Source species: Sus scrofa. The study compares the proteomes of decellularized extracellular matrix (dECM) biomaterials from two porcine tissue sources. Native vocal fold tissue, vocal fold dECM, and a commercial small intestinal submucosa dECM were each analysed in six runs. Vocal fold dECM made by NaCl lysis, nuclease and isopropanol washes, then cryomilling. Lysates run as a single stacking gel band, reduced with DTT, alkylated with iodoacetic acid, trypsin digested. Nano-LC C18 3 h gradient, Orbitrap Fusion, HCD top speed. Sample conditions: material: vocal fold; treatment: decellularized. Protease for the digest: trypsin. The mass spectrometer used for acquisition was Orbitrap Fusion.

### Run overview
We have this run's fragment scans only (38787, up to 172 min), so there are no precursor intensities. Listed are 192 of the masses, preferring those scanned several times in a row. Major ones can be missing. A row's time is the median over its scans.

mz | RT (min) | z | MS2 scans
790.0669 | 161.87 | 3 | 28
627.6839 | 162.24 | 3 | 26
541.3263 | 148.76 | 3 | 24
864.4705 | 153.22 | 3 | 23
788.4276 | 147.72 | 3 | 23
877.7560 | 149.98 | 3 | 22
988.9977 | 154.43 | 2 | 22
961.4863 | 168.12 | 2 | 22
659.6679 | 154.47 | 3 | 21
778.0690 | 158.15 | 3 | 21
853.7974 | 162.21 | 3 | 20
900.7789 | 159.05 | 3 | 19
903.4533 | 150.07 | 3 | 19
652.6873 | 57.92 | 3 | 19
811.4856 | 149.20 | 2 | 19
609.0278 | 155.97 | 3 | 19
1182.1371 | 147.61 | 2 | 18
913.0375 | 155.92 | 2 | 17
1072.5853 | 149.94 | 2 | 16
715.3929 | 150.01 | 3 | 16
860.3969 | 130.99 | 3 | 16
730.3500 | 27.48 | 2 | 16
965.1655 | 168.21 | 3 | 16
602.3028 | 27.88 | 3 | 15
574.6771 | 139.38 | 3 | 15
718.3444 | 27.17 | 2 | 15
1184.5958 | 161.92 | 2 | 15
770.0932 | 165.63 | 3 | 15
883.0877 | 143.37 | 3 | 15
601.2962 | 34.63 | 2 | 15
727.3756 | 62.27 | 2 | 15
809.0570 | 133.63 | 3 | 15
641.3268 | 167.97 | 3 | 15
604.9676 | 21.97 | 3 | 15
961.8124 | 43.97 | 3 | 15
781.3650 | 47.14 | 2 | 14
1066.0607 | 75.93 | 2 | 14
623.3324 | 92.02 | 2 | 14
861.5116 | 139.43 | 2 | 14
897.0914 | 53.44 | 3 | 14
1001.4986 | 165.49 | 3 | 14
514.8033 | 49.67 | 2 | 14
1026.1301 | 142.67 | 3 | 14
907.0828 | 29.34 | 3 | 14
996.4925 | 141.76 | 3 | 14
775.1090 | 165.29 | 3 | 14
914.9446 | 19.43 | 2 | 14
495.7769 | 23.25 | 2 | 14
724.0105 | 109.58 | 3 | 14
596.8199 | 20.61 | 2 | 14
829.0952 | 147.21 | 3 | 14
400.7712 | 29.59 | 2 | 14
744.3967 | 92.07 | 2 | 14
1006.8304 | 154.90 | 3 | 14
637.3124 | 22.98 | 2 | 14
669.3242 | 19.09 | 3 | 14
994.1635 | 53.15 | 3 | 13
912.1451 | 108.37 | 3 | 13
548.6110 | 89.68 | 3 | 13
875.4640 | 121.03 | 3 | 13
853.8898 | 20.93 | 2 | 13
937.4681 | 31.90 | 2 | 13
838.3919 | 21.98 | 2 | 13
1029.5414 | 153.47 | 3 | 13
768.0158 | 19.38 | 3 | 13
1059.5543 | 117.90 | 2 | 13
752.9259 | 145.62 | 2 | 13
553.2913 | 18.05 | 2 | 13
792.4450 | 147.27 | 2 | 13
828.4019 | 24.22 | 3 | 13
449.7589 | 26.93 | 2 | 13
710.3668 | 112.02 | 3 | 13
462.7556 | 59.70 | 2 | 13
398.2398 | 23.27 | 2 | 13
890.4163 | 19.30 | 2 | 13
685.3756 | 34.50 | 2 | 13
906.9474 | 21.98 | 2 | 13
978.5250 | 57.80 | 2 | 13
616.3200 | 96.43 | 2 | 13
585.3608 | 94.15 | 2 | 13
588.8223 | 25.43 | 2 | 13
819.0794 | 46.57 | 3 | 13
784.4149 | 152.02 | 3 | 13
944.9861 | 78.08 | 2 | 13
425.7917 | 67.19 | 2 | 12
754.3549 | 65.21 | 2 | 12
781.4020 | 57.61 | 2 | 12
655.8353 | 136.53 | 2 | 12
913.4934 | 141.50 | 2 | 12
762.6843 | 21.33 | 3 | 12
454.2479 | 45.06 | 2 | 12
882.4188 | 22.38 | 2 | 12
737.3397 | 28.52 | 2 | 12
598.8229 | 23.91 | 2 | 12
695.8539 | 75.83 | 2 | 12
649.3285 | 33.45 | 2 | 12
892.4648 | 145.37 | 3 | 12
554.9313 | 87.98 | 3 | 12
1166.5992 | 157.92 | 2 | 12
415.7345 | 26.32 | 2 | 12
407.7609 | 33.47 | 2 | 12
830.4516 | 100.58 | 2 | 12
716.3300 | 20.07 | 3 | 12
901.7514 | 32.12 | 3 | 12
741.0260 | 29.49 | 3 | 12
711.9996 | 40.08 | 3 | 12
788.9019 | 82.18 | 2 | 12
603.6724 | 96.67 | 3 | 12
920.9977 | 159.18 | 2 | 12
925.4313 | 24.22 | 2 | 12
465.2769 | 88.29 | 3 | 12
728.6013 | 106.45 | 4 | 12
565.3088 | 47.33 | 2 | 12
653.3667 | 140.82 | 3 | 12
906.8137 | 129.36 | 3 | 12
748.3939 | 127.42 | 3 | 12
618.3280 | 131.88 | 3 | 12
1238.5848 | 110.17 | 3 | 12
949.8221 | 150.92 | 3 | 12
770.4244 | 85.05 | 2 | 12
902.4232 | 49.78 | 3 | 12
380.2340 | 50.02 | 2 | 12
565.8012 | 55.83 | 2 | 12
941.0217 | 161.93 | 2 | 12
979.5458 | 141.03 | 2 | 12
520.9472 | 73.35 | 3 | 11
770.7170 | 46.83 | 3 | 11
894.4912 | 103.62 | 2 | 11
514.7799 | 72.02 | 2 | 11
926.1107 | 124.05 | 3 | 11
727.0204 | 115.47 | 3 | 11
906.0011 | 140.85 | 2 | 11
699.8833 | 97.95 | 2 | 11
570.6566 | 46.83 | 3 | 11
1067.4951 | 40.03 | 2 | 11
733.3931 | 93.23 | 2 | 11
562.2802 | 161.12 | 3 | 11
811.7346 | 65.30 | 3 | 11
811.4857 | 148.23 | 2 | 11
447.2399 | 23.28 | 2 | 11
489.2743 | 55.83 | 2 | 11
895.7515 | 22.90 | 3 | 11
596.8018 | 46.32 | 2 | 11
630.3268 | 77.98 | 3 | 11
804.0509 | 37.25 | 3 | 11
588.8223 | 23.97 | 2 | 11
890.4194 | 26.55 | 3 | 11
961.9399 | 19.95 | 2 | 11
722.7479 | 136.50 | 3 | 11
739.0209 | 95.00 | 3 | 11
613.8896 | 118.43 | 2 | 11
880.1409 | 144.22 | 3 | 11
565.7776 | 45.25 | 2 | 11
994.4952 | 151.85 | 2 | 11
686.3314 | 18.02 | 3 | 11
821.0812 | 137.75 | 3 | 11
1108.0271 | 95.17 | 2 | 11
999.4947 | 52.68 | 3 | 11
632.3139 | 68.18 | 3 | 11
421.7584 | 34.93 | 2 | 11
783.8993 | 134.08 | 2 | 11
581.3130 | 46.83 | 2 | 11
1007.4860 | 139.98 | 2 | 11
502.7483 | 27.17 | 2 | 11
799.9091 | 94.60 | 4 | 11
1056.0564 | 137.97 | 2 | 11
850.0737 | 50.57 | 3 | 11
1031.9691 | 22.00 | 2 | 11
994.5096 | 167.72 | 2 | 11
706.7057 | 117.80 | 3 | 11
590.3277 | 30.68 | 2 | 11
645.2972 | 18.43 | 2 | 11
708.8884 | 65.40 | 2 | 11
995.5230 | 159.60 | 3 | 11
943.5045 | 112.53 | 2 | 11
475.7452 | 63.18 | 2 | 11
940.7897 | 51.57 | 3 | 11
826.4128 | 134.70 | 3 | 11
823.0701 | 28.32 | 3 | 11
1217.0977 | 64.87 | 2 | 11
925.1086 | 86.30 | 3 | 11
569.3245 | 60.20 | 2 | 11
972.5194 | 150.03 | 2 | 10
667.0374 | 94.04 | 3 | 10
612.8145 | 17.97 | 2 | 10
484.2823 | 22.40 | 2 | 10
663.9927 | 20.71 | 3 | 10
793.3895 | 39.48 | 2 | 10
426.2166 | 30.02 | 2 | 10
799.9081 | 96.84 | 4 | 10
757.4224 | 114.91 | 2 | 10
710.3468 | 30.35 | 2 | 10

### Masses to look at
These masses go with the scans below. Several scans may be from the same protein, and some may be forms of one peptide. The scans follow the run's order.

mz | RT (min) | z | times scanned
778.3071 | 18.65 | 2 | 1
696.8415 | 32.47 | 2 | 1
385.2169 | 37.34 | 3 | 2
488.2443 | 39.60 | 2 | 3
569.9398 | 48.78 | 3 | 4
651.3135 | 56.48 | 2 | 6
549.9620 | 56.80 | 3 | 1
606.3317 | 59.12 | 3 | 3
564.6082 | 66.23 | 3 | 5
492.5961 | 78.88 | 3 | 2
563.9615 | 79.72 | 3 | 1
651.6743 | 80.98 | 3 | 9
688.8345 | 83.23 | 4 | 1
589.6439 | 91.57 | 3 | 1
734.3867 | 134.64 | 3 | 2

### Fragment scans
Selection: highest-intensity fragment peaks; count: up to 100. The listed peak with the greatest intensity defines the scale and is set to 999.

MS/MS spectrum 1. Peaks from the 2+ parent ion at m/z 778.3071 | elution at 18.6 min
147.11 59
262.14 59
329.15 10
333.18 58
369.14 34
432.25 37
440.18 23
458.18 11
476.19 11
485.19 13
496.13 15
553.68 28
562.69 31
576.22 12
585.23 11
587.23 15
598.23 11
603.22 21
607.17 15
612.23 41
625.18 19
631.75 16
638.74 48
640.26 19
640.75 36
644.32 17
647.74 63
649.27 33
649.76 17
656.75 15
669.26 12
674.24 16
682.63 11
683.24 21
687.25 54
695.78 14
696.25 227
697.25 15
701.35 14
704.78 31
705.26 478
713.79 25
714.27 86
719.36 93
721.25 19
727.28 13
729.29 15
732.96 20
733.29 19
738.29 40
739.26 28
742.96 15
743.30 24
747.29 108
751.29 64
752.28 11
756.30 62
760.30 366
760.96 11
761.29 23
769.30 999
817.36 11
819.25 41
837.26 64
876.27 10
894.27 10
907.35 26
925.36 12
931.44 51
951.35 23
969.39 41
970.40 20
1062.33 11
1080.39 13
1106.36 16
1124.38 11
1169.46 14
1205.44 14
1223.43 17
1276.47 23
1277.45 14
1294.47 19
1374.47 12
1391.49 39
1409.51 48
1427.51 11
Identified fragments:
y1: 147.11
y2: 262.14
y3: 333.18
y4: 432.25
y7: 719.36
y9: 931.44
y11: 1169.46
y11++: 585.23
y12++: 649.27
y13++: 713.79
b4: 458.18
b5: 625.18
b7: 837.26
b8: 894.27
b10: 1124.38
b11: 1223.43
b12: 1294.47
b13: 1409.51
y6-H2O: 644.32
y7-H2O: 701.35
y8-NH3: 817.36
y12-H2O++: 640.26
y12-NH3++: 640.75
y13-H2O++: 704.78
b3-H2O: 369.14
b4-H2O: 440.18
b5-H2O: 607.17
b7-H2O: 819.25
b8-H2O: 876.27
b10-H2O: 1106.36
b11-H2O: 1205.44
b12-H2O: 1276.47
b12-NH3: 1277.45
b13-H2O: 1391.49
p-H2O++: 769.30
internal EQA: 329.15
Match: EEQAEPDGTEVADK + a calcium ion in place of two protons (+37.947 Da) (site open)
Assignment confidence: fairly high, 90%
Other contenders: none close
From: Myosin-1 (MYH1, Q9TV61) (or a close relative)

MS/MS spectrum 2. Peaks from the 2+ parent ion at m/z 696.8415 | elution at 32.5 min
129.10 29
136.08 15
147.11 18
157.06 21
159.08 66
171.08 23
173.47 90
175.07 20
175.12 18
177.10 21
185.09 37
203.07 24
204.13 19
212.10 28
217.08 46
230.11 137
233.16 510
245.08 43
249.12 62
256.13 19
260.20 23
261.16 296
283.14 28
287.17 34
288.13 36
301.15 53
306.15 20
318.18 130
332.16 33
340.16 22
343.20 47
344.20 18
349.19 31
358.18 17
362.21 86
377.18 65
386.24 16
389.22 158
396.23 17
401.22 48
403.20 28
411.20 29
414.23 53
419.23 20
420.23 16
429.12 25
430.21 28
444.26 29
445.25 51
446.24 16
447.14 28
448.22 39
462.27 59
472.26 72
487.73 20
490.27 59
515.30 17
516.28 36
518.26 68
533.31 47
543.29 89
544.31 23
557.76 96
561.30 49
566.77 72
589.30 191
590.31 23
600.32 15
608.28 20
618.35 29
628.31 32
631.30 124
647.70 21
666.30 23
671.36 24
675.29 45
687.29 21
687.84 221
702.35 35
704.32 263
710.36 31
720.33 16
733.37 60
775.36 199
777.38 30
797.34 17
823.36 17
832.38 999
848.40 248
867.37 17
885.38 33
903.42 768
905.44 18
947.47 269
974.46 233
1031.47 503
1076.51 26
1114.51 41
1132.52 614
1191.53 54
Identified fragments:
y1: 147.11
y2: 204.13
y4: 318.18
y5: 389.22
y6: 518.26
y7: 589.30
y8: 704.32
y9: 775.36
y10: 832.38
y11: 903.42
y12: 974.46
y12++: 487.73
y13: 1031.47
y14++: 566.77
b2: 261.16
b3: 362.21
b4: 419.23
b5: 490.27
b6: 561.30
b13: 1132.52
y1-H2O: 129.10
y4-NH3: 301.15
y8-NH3: 687.29
y14-H2O++: 557.76
y15-H2O++: 631.30
b3-H2O: 344.20
b4-H2O: 401.22
b5-H2O: 472.26
b6-H2O: 543.29
b7-H2O: 600.32
b8-H2O: 671.36
b13-H2O: 1114.51
a2: 233.16
a5: 462.27
a6: 533.31
p-H2O++: 687.84
internal TG: 159.08
internal TGA-H2O: 212.10
internal TGA: 230.11
internal FT: 249.12
internal FTG-H2O: 288.13
internal FTG: 306.15
internal FTGA: 377.18
Match: LFTGAAGADAEAGGGK
Assignment confidence: high, 99%
Other contenders: none close
From: Myosin-1 (MYH1, Q9TV61)

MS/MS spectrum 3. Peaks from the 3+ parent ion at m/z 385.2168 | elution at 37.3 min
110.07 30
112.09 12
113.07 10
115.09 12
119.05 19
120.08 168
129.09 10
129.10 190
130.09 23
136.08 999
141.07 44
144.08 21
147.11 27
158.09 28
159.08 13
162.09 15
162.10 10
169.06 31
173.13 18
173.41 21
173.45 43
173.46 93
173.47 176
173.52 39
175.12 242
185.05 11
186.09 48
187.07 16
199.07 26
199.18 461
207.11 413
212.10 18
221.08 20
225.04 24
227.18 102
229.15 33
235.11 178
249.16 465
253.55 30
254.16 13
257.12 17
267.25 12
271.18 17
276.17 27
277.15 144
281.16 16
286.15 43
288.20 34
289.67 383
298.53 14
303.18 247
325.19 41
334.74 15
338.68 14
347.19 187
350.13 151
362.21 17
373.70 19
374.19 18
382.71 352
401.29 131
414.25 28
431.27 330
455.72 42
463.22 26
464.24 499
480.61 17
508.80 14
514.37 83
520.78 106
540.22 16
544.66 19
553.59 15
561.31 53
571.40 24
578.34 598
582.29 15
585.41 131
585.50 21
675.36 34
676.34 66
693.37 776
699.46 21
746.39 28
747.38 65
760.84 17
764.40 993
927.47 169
Identified fragments:
y1: 175.12
y2: 303.18
y3: 431.27
y4: 578.34
y4++: 289.67
y5: 693.37
y5++: 347.19
y6: 764.40
y6++: 382.71
y7: 927.47
y7++: 464.24
y8++: 520.78
b2: 227.18
y1-NH3: 158.09
y2-NH3: 286.15
y3-NH3: 414.25
y4-NH3: 561.31
y4-NH3++: 281.16
y5-H2O: 675.36
y5-NH3: 676.34
y5-NH3++: 338.68
y6-H2O: 746.39
y6-NH3: 747.38
y6-H2O++: 373.70
y6-NH3++: 374.19
y7-NH3++: 455.72
a2: 199.18
internal AD-CO: 159.08
internal AD: 187.07
internal YA-CO: 207.11
internal YA: 235.11
internal LY-CO: 249.16
internal FK: 276.17
internal LY: 277.15
internal YAD: 350.13
internal LYAD: 463.22
immonium R-NH3: 112.09
immonium F: 120.08
immonium Y: 136.08
Match: ILYADFKQR
Assignment confidence: high, 99%
Other contenders: none close
From: Myosin-1 (MYH1, Q9TV61) (or a close relative)

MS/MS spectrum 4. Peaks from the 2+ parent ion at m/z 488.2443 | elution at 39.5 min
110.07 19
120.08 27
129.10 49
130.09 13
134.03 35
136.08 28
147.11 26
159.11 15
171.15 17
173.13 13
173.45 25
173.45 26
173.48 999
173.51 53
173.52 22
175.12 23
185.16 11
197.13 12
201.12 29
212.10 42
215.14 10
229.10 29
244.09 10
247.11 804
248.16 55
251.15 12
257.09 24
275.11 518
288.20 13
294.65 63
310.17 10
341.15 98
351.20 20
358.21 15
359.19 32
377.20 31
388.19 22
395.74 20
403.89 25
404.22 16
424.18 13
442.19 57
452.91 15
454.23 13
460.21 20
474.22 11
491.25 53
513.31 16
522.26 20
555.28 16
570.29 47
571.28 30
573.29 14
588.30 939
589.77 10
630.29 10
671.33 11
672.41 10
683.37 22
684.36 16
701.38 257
Identified fragments:
y1: 147.11
y2: 248.16
y3: 377.20
y4: 491.25
y5: 588.30
y5++: 294.65
y6: 701.38
y6++: 351.20
b2: 275.11
b3: 388.19
y1-H2O: 129.10
y1-NH3: 130.09
y3-H2O: 359.19
y4-NH3: 474.22
y5-H2O: 570.29
y5-NH3: 571.28
y6-H2O: 683.37
b2-H2O: 257.09
a1: 134.03
a2: 247.11
internal PN: 212.10
internal NE: 244.09
internal PNE: 341.15
internal PNET: 442.19
internal IPNE: 454.23
Match: C[Carboxymethyl]IIPNETK
Assignment confidence: low, 50%
Other contenders: C[Carboxymethyl]LIPNETK (low, 50%)
I/L variants: identical fragment masses.
From: Myosin-1 (MYH1, Q9TV61) (or a close relative)

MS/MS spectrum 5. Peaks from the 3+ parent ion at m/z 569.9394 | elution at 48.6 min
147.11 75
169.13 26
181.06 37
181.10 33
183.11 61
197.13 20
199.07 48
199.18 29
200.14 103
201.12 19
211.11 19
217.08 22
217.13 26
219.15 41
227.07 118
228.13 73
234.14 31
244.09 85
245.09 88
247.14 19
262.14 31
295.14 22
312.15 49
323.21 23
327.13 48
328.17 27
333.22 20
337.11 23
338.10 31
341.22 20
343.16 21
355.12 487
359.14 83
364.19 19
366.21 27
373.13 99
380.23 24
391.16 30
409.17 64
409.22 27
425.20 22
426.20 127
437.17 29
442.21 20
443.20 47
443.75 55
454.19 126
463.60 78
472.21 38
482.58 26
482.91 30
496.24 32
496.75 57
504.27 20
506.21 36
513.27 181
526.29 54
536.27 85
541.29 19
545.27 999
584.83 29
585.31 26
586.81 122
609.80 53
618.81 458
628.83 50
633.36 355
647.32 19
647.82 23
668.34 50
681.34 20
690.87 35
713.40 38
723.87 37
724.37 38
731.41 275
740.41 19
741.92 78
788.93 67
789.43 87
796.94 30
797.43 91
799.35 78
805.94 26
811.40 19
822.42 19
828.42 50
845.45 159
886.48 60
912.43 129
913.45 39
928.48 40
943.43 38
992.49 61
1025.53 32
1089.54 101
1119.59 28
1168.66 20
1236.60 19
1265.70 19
Identified fragments:
y1: 147.11
y2: 262.14
y6: 731.41
y6++: 366.21
y7: 845.45
y8: 992.49
y8++: 496.75
y9: 1089.54
y9++: 545.27
y10: 1236.60
y10++: 618.81
y11++: 668.34
b3: 373.13
y6-H2O: 713.40
y7-NH3: 828.42
y9-CH4SO++: 513.27
y9-H2O++: 536.27
y10-CH4SO++: 586.81
y10-H2O++: 609.80
b2-H2O: 227.07
b3-H2O: 355.12
b4-H2O: 454.19
a2: 217.08
internal QV-CO: 200.14
internal VF-CO: 219.15
internal QV: 228.13
internal DQ: 244.09
internal PM[Oxidation]: 245.09
internal VF: 247.14
internal PPK: 323.21
internal DQV: 343.16
internal PM[Oxidation]N: 359.14
internal FPM[Oxidation]N: 506.21
internal PM[Oxidation]NPPK: 681.34
Match: EDQVFPM[Oxidation]NPPKFDK
Assignment confidence: high, 99%
Other contenders: none close
From: Myosin-1 (MYH1, Q9TV61) (or a close relative)

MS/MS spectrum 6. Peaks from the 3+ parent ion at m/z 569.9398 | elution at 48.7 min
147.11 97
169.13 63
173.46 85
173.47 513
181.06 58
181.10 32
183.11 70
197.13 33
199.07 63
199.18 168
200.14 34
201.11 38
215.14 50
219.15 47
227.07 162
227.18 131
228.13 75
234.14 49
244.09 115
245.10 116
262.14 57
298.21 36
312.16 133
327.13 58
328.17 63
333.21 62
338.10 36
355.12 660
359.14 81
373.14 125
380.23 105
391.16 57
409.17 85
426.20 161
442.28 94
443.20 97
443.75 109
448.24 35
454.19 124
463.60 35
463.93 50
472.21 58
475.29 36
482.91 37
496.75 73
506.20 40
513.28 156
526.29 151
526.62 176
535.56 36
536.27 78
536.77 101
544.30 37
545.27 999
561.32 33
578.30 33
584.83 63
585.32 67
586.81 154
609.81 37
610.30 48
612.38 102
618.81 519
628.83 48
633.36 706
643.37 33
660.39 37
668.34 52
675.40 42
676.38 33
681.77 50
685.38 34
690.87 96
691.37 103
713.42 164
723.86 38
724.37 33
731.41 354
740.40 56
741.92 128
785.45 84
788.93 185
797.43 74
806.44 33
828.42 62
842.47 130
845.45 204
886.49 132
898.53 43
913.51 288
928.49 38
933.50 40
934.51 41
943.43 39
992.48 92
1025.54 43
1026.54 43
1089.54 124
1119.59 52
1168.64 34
The same precursor as scan 5 and at about the same time. Recurring here: that scan's y6, y7, y8, y8++, y9, y9++, y10++ and y11++.
Identified fragments:
y1: 147.11
y2: 262.14
y6: 731.41
y7: 845.45
y8: 992.48
y8++: 496.75
y9: 1089.54
y9++: 545.27
y10++: 618.81
y11++: 668.34
b3: 373.14
y7-NH3: 828.42
y8-CH4SO: 928.49
y9-CH4SO: 1025.54
y9-CH4SO++: 513.28
y9-H2O++: 536.27
y10-CH4SO++: 586.81
y10-H2O++: 609.81
y10-NH3++: 610.30
y12-NH3++: 723.86
b2-H2O: 227.07
b3-H2O: 355.12
b4-H2O: 454.19
internal PM[Oxidation]N: 359.14
internal FPM[Oxidation]N: 506.20
y9-CH4SO isotope: 1026.54
Match: EDQVFPM[Oxidation]NPPKFDK
Assignment confidence: high, 99%
Other contenders: none close
From: Myosin-1 (MYH1, Q9TV61) (or a close relative)

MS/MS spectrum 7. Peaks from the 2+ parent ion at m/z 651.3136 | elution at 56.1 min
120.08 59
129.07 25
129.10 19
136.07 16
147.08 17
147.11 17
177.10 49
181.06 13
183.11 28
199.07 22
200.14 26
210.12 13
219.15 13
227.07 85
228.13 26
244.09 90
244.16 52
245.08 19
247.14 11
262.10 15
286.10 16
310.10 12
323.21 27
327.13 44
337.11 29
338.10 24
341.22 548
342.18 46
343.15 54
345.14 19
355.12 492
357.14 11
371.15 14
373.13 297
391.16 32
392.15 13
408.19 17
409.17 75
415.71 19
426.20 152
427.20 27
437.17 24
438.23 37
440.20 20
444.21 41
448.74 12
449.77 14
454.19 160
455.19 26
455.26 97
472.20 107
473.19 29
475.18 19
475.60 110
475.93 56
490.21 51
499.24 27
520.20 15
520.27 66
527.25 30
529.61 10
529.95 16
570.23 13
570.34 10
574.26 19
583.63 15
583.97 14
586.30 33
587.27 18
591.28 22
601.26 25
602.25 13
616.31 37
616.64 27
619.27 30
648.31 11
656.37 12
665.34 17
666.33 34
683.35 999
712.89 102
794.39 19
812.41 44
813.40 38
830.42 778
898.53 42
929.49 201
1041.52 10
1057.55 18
Against scan 5, this peptide measures about 406.18 Da lighter. Recurring here: scan 5's b3 and y1. Moved by the same mass, divided by the ion's charge: scan 5's y8 to 586.30 (y5 here), y9 to 683.35 (y6 here), y9++ to 342.18 (y6++ here), y10 to 830.42 (y7 here), y10++ to 415.71 (y7++ here).
Identified fragments:
y1: 147.11
y2: 244.16
y3: 341.22
y4: 455.26
y5: 586.30
y6: 683.35
y6++: 342.18
y7: 830.42
y7++: 415.71
y8: 929.49
y9: 1057.55
b2: 245.08
b3: 373.13
b4: 472.20
b5: 619.27
y1-H2O: 129.10
y3-H2O: 323.21
y4-NH3: 438.23
y6-NH3: 666.33
y7-NH3: 813.40
b2-H2O: 227.07
b3-H2O: 355.12
b4-H2O: 454.19
b5-H2O: 601.26
b5-NH3: 602.25
a3: 345.14
a4: 444.21
a5: 591.28
internal QV-CO: 200.14
internal VF-CO: 219.15
internal QV: 228.13
internal DQ: 244.09
internal VF: 247.14
internal PMNP: 440.20
internal FPMN: 490.21
immonium F: 120.08
Match: EDQVFPMNPPK
Assignment confidence: high, 99%
Other contenders: none close
From: Myosin-1 (MYH1, Q9TV61) (or a close relative)

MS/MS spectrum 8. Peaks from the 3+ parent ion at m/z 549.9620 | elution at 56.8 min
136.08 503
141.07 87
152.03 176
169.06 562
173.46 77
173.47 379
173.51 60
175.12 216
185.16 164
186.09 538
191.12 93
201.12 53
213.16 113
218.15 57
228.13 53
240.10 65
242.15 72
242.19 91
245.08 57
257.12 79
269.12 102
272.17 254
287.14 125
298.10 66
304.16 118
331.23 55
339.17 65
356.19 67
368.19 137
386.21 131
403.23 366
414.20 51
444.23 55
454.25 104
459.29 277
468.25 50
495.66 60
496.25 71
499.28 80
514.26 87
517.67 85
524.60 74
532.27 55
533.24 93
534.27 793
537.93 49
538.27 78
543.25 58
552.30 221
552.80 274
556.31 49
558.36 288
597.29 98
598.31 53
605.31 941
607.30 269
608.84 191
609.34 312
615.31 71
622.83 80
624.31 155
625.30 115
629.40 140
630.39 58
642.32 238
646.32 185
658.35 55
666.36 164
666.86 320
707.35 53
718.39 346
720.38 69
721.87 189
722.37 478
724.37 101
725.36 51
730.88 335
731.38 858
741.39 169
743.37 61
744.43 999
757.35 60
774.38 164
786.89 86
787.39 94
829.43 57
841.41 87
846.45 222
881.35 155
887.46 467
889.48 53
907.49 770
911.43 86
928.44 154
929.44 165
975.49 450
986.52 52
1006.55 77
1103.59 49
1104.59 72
Identified fragments:
y2: 218.15
y3: 331.23
y5: 459.29
y6: 558.36
y7: 629.40
y8: 744.43
y9: 907.49
y9++: 454.25
y10: 1006.55
b2: 186.09
b3: 287.14
b4: 386.21
b5: 514.26
b6: 642.32
b7: 741.39
y2-NH3: 201.12
b2-NH3: 169.06
b3-H2O: 269.12
b4-H2O: 368.19
b5-H2O: 496.25
b6-H2O: 624.31
b7-NH3: 724.37
internal AVG: 228.13
internal GAL: 242.15
internal VQQ: 356.19
immonium Y: 136.08
Match: GQTVQQVYN[Deamidated]AVGALAK
Assignment confidence: high, 99%
Other contenders: none close
From: Myosin-1 (MYH1, Q9TV61) (or a close relative)

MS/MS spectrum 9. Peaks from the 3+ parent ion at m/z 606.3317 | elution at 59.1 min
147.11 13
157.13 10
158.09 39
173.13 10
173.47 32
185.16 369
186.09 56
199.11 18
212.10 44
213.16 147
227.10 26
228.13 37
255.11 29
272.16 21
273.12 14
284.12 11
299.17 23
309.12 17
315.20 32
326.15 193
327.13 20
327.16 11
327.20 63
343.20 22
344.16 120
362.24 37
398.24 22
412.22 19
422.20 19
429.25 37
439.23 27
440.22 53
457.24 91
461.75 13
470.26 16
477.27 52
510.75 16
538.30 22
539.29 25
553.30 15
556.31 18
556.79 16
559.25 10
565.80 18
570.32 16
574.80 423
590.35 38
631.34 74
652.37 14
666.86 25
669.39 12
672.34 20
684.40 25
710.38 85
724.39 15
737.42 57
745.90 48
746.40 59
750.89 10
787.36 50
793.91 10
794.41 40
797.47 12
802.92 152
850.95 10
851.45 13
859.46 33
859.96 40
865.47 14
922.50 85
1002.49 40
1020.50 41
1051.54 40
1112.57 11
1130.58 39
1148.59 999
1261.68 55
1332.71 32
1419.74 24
Identified fragments:
y1: 147.11
y3: 362.24
y4: 477.27
y5: 590.35
y6: 737.42
y8: 922.50
y8++: 461.75
y9: 1051.54
y10: 1148.59
y10++: 574.80
y11: 1261.68
y11++: 631.34
y12: 1332.71
y12++: 666.86
y13: 1419.74
y13++: 710.38
y14++: 745.90
y15++: 802.92
y16++: 859.46
b2: 213.16
b3: 327.20
b4: 398.24
b6: 556.31
b7: 669.39
y10-H2O: 1130.58
y10-H2O++: 565.80
y15-H2O++: 793.91
y15-NH3++: 794.41
y16-NH3++: 850.95
b6-H2O: 538.30
b6-NH3: 539.29
b7-NH3: 652.37
a2: 185.16
internal NA-CO: 158.09
internal NA: 186.09
internal PE-CO: 199.11
internal PE: 227.10
internal LN: 228.13
internal NAS-H2O: 255.11
internal SAI: 272.16
internal NAS: 273.12
internal PEG: 284.12
internal LNA: 299.17
internal ASAI: 343.20
internal NASA: 344.16
internal PEGQF: 559.25
internal PEGQFI: 672.34
y14++ isotope: 746.40
y16-NH3++ isotope: 851.45
y16++ isotope: 859.96
Match: VLNASAIPEGQFIDSKK
Assignment confidence: high, 99%
Other contenders: none close
From: Myosin-1 (MYH1, Q9TV61) (or a close relative)

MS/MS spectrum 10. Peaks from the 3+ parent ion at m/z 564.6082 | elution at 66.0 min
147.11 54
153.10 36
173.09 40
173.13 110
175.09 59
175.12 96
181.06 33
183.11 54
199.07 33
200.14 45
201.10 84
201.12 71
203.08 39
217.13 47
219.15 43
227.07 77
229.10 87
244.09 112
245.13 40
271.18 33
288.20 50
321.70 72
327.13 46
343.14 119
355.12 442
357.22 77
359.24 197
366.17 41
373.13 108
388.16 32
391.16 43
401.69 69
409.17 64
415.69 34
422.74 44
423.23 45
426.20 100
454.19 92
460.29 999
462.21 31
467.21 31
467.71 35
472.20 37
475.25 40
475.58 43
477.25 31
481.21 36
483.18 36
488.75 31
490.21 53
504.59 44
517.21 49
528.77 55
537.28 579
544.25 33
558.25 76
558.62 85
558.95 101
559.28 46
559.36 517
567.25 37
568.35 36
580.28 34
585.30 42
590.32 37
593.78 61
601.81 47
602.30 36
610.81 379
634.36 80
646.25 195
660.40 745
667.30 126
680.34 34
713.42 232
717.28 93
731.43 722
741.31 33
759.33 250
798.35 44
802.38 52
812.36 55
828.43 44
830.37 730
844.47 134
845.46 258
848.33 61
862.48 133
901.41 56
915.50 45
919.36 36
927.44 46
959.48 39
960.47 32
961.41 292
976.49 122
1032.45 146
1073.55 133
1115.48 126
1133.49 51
Compared with scan 5, this peptide measures about 15.99 Da lighter. Shared peaks include scan 5's b3, y1 and y7. Moved by the same mass, divided by the ion's charge: scan 5's y8 to 976.49, y8++ to 488.75, y9 to 1073.55, y9++ to 537.28, y10++ to 610.81.
Identified fragments:
y1: 147.11
y5: 634.36
y7: 845.46
y7++: 423.23
y8: 976.49
y8++: 488.75
y9: 1073.55
y9++: 537.28
y10++: 610.81
b3: 373.13
b4: 472.20
b8: 961.41
y7-NH3: 828.43
y9-NH3++: 528.77
y10-H2O++: 601.81
y10-NH3++: 602.30
b2-H2O: 227.07
b3-H2O: 355.12
b4-H2O: 454.19
internal PMN: 343.14
internal FPMN: 490.21
internal PPKFD: 585.30
Match: EDQVFPMNPPKFDK
Assignment confidence: high, 99%
Other contenders: none close
From: Myosin-1 (MYH1, Q9TV61) (or a close relative)
Likely also present: YSHEEIAMATVTALR/3 at m/z 564.62, with y1 175.12, y2 288.20, y3 359.24, b3 388.16, y4 460.29, b4 517.21, y5 559.36, b5 646.25, y6 660.40, b6 759.33, b7 830.37, y8 862.48, b9 1032.45, b10 1133.49

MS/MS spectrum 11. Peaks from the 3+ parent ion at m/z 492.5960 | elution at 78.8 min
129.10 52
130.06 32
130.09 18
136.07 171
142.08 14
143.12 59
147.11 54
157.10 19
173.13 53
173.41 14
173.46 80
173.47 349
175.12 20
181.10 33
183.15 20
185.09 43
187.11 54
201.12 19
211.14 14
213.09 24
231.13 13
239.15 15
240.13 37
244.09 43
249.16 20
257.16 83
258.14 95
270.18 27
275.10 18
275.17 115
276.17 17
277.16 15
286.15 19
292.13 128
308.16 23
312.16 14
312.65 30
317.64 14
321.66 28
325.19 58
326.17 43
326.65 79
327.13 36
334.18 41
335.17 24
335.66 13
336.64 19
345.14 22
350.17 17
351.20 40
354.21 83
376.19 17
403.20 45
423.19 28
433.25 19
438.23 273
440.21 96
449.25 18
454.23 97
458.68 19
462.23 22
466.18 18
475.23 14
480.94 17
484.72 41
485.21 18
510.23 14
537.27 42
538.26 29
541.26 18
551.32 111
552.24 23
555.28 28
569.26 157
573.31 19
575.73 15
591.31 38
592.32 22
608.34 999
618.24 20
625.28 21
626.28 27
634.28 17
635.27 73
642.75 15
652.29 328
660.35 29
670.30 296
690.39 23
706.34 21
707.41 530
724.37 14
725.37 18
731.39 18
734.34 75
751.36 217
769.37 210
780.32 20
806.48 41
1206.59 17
Identified fragments:
y1: 147.11
y2: 275.17
y3: 438.23
y4: 551.32
y4++: 276.17
y5: 608.34
y6: 707.41
y6++: 354.21
y7: 806.48
b2: 213.09
b3: 326.17
b4: 440.21
b5: 569.26
b6: 670.30
b7: 769.37
y1-H2O: 129.10
y1-NH3: 130.09
y2-H2O: 257.16
y2-NH3: 258.14
y5-NH3: 591.31
b3-H2O: 308.16
b4-NH3: 423.19
b6-H2O: 652.29
b7-H2O: 751.36
a2: 185.09
internal VG: 157.10
internal TV-CO: 173.13
internal PL-CO: 183.15
internal TV: 201.12
internal PL: 211.14
internal NE: 244.09
internal LY-CO: 249.16
internal VGL: 270.18
internal LY: 277.16
internal YQ: 292.13
internal PLN: 325.19
internal NET-H2O: 327.13
internal GLY: 334.18
internal NET: 345.14
internal VGLY: 433.25
internal PLNE: 454.23
internal GLYQ: 462.23
internal PLNET: 555.28
immonium Y: 136.07
Match: DPLNETVVGLYQK
Assignment confidence: high, 99%
Other contenders: none close
From: Myosin-1 (MYH1, Q9TV61) (or a close relative)

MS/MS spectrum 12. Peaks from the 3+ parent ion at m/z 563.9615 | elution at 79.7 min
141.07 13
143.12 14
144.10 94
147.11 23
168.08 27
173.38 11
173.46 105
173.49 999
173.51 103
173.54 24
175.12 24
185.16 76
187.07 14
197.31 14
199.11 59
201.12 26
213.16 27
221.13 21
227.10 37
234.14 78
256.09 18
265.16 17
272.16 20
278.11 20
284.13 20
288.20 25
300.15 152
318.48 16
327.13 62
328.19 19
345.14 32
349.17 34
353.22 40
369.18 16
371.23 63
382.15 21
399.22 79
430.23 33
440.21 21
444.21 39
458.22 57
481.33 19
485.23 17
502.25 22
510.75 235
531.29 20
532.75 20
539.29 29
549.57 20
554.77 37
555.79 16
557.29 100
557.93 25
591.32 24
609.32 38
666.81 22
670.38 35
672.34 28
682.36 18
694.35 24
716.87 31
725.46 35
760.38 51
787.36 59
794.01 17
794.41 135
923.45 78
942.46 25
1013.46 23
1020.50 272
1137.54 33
Identified fragments:
y1: 147.11
y2: 234.14
y3: 349.17
y5: 609.32
y7: 794.41
y8: 923.45
y9: 1020.50
y9++: 510.75
b2: 213.16
b3: 328.19
b4: 399.22
b6: 557.29
b7: 670.38
y5-H2O: 591.32
y9-NH3++: 502.25
b6-H2O: 539.29
a2: 185.16
a4: 371.23
internal SAI: 272.16
internal PEG: 284.13
internal LN[Deamidated]A: 300.15
internal N[Deamidated]ASA: 345.14
Match: VLN[Deamidated]ASAIPEGQFIDSK
Assignment confidence: high, 98%
Other contenders: none close
From: Myosin-1 (MYH1, Q9TV61) (or a close relative)

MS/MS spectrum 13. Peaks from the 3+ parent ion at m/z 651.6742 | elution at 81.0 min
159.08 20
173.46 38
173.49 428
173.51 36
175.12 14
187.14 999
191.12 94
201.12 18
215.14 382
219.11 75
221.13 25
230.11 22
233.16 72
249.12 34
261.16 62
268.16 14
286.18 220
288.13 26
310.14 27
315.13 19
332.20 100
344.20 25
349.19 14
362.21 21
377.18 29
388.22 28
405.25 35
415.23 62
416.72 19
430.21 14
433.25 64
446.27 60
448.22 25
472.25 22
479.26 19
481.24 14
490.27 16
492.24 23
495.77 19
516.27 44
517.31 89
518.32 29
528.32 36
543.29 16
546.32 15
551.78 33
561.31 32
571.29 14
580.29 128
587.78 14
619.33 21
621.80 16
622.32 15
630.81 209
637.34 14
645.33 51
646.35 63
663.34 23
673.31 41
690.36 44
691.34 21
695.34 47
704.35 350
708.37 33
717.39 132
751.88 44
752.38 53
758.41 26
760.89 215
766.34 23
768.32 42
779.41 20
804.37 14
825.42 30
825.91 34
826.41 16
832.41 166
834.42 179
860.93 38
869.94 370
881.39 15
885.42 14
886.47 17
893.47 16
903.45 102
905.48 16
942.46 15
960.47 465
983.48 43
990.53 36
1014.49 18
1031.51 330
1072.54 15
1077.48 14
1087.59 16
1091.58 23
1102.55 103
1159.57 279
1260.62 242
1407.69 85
Identified fragments:
y5: 446.27
y6: 517.31
y7: 646.35
y8: 717.39
y9: 832.41
y9++: 416.72
y10: 903.45
y11: 960.47
y12: 1031.51
y12++: 516.27
y13: 1102.55
y13++: 551.78
y14: 1159.57
y14++: 580.29
y15: 1260.62
y15++: 630.81
y16: 1407.69
y16++: 704.35
y17++: 760.89
y18++: 834.42
y19++: 869.94
b2: 215.14
b3: 286.18
b4: 433.25
y11-H2O: 942.46
y12-NH3: 1014.49
y15-H2O++: 621.80
y16-H2O++: 695.34
y17-H2O++: 751.88
y17-NH3++: 752.38
y18-H2O++: 825.42
y18-NH3++: 825.91
y19-H2O++: 860.93
b3-H2O: 268.16
b4-H2O: 415.23
b5-H2O: 528.32
a2: 187.14
a4: 405.25
internal TG: 159.08
internal AF-CO: 191.12
internal AF: 219.11
internal FT-CO: 221.13
internal TGA: 230.11
internal FL-CO: 233.16
internal FT: 249.12
internal FL: 261.16
internal AGAD: 315.13
internal LAF: 332.20
internal LFT-H2O: 344.20
internal LFT: 362.21
internal FTGA: 377.18
internal AFLF: 479.26
Match: TLAFLFTGAAGADAEAGGGKK
Assignment confidence: high, 99%
Other contenders: none close
From: Myosin-1 (MYH1, Q9TV61)

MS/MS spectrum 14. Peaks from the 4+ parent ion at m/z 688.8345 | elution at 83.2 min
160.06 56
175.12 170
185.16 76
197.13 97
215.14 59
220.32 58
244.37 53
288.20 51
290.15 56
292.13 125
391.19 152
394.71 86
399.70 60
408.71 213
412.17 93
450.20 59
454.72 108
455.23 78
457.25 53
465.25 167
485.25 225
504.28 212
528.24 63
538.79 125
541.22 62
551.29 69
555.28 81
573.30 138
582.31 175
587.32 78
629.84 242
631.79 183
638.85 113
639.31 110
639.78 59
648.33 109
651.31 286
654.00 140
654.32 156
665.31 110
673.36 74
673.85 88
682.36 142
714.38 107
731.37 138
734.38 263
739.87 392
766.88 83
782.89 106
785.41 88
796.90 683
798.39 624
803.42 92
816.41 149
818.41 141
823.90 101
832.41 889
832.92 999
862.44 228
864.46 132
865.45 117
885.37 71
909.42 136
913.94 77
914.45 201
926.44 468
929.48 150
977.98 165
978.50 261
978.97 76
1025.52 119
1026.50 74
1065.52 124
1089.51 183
Identified fragments:
y1: 175.12
y2: 290.15
y3: 391.19
y4: 504.28
y5: 651.31
y6: 798.39
y6++: 399.70
y7: 926.44
y8: 1089.51
b4: 485.25
b5: 582.31
b7: 816.41
b7++: 408.71
b8: 929.48
b8++: 465.25
b9++: 538.79
b11++: 638.85
b12++: 682.36
b13++: 739.87
b14++: 796.90
b15++: 832.41
b15+++: 555.28
b16++: 913.94
b17++: 977.98
y6-CH4SO: 734.38
y7-CH4SO: 862.44
y7-NH3: 909.42
y7-H2O++: 454.72
b10-H2O++: 573.30
b11-H2O++: 629.84
b12-H2O++: 673.36
b12-NH3++: 673.85
b13-NH3++: 731.37
b15-NH3++: 823.90
a4: 457.25
internal LT-H2O: 197.13
internal LT: 215.14
internal YQ: 292.13
b15++ isotope: 832.92
Match: RQEAPPHIFSISDNAYQFM[Oxidation]LTDR
Assignment confidence: high, 99%
Other contenders: none close
From: Myosin-1 (MYH1, Q9TV61) (or a close relative)

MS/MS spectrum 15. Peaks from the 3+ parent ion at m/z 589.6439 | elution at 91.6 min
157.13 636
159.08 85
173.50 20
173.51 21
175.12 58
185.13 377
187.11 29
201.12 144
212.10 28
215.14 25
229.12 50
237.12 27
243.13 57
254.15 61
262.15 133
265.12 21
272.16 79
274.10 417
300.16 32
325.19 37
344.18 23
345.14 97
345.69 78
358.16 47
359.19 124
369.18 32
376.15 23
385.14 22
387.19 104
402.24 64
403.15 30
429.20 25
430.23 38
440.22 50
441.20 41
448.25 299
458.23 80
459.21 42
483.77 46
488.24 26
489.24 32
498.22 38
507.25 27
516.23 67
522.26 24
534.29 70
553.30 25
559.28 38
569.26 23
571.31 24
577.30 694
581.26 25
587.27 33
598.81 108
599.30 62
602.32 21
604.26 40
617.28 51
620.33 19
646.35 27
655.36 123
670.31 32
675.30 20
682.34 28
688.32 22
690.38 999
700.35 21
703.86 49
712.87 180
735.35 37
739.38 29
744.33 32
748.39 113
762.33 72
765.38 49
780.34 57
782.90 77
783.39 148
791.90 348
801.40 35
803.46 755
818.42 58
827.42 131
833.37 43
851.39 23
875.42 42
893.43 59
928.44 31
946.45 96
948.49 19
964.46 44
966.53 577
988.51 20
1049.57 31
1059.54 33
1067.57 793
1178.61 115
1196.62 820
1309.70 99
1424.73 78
Identified fragments:
y1: 175.12
y2: 262.15
y3: 448.25
y4: 577.30
y5: 690.38
y5++: 345.69
y6: 803.46
y6++: 402.24
y7: 966.53
y7++: 483.77
y8: 1067.57
y8++: 534.29
y9: 1196.62
y9++: 598.81
y10: 1309.70
y10++: 655.36
y11: 1424.73
y11++: 712.87
y12++: 748.39
y13++: 791.90
y14++: 827.42
b2: 185.13
b3: 272.16
b5: 458.23
b6: 571.31
b7: 700.35
b8: 801.40
b9: 964.46
y4-H2O: 559.28
y8-H2O: 1049.57
y9-H2O: 1178.61
y10-H2O++: 646.35
y11-H2O++: 703.86
y12-H2O++: 739.38
y13-H2O++: 782.90
y14-H2O++: 818.42
b3-H2O: 254.15
b4-H2O: 325.19
b5-H2O: 440.22
b6-H2O: 553.30
b7-H2O: 682.34
b8-H2O: 783.39
b9-H2O: 946.45
b10-H2O: 1059.54
a2: 157.13
a5: 430.23
internal AS: 159.08
internal DI-CO: 201.12
internal IE-CO: 215.14
internal DI: 229.12
internal TY-CO: 237.12
internal IE: 243.13
internal TY: 265.12
internal SAD: 274.10
internal ADI: 300.16
internal IET: 344.18
internal ASAD: 345.14
internal DIE: 358.16
internal SADI: 387.19
internal ADIE: 429.20
internal IETY: 507.25
Match: LASADIETYLLEK[Carboxymethyl]SR
Assignment confidence: medium, 75%
Other contenders: none close
From: Myosin-1 (MYH1, Q9TV61) (or a close relative), if the peptide is right

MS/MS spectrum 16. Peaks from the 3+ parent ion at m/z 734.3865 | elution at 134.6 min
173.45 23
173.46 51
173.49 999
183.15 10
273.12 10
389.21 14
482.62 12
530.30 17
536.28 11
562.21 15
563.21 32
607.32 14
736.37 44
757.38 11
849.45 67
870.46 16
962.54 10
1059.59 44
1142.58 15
Identified fragments:
y4: 389.21
y5: 536.28
y6: 607.32
y7: 736.37
y8: 849.45
y9: 962.54
y10: 1059.59
y10++: 530.30
b7: 757.38
b8: 870.46
b11: 1142.58
Match: GTLEDQIISANPLLEAFGNAK
Assignment confidence: fairly high, 90%
Other contenders: none close
From: Myosin-1 (MYH1, Q9TV61) (or a close relative)

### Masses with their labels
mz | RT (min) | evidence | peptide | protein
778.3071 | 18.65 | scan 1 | EEQAEPDGTEVADK, carrying a calcium ion in place of two protons (+37.947 Da) at an undetermined site | MYH1 (or a close relative)
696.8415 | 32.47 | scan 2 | LFTGAAGADAEAGGGK | MYH1
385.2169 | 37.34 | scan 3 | ILYADFKQR | MYH1 (or a close relative)
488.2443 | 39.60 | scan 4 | C[Carboxymethyl]IIPNETK (I or L uncertain) | MYH1 (or a close relative)
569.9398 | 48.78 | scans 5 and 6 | EDQVFPM[Oxidation]NPPKFDK | MYH1 (or a close relative)
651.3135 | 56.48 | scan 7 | EDQVFPMNPPK | MYH1 (or a close relative)
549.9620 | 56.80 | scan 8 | GQTVQQVYN[Deamidated]AVGALAK | MYH1 (or a close relative)
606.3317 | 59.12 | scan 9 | VLNASAIPEGQFIDSKK | MYH1 (or a close relative)
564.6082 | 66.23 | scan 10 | EDQVFPMNPPKFDK | MYH1 (or a close relative)
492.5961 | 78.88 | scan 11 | DPLNETVVGLYQK | MYH1 (or a close relative)
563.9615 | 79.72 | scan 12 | VLN[Deamidated]ASAIPEGQFIDSK | MYH1 (or a close relative)
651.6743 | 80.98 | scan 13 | TLAFLFTGAAGADAEAGGGKK | MYH1
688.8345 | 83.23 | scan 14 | RQEAPPHIFSISDNAYQFM[Oxidation]LTDR | MYH1 (or a close relative)
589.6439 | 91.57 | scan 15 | LASADIETYLLEK[Carboxymethyl]SR (uncertain) | MYH1 (or a close relative), if the peptide is right
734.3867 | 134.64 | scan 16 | GTLEDQIISANPLLEAFGNAK | MYH1 (or a close relative)

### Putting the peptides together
- Scans 1, 2, 3, 4, 5, 6, 7, 8, 9, 10, 11, 12, 13, 14 and 16: 13 peptides of Myosin-1 (MYH1, Q9TV61). These scans cover residues 74-87, 148-170, 217-237, 373-386, 417-432, 602-614, 619-639, 676-683, 717-725 and 728-744 of its 1939 residues. 11 of the peptides could also come from a close relative. Scan 15 may belong here too.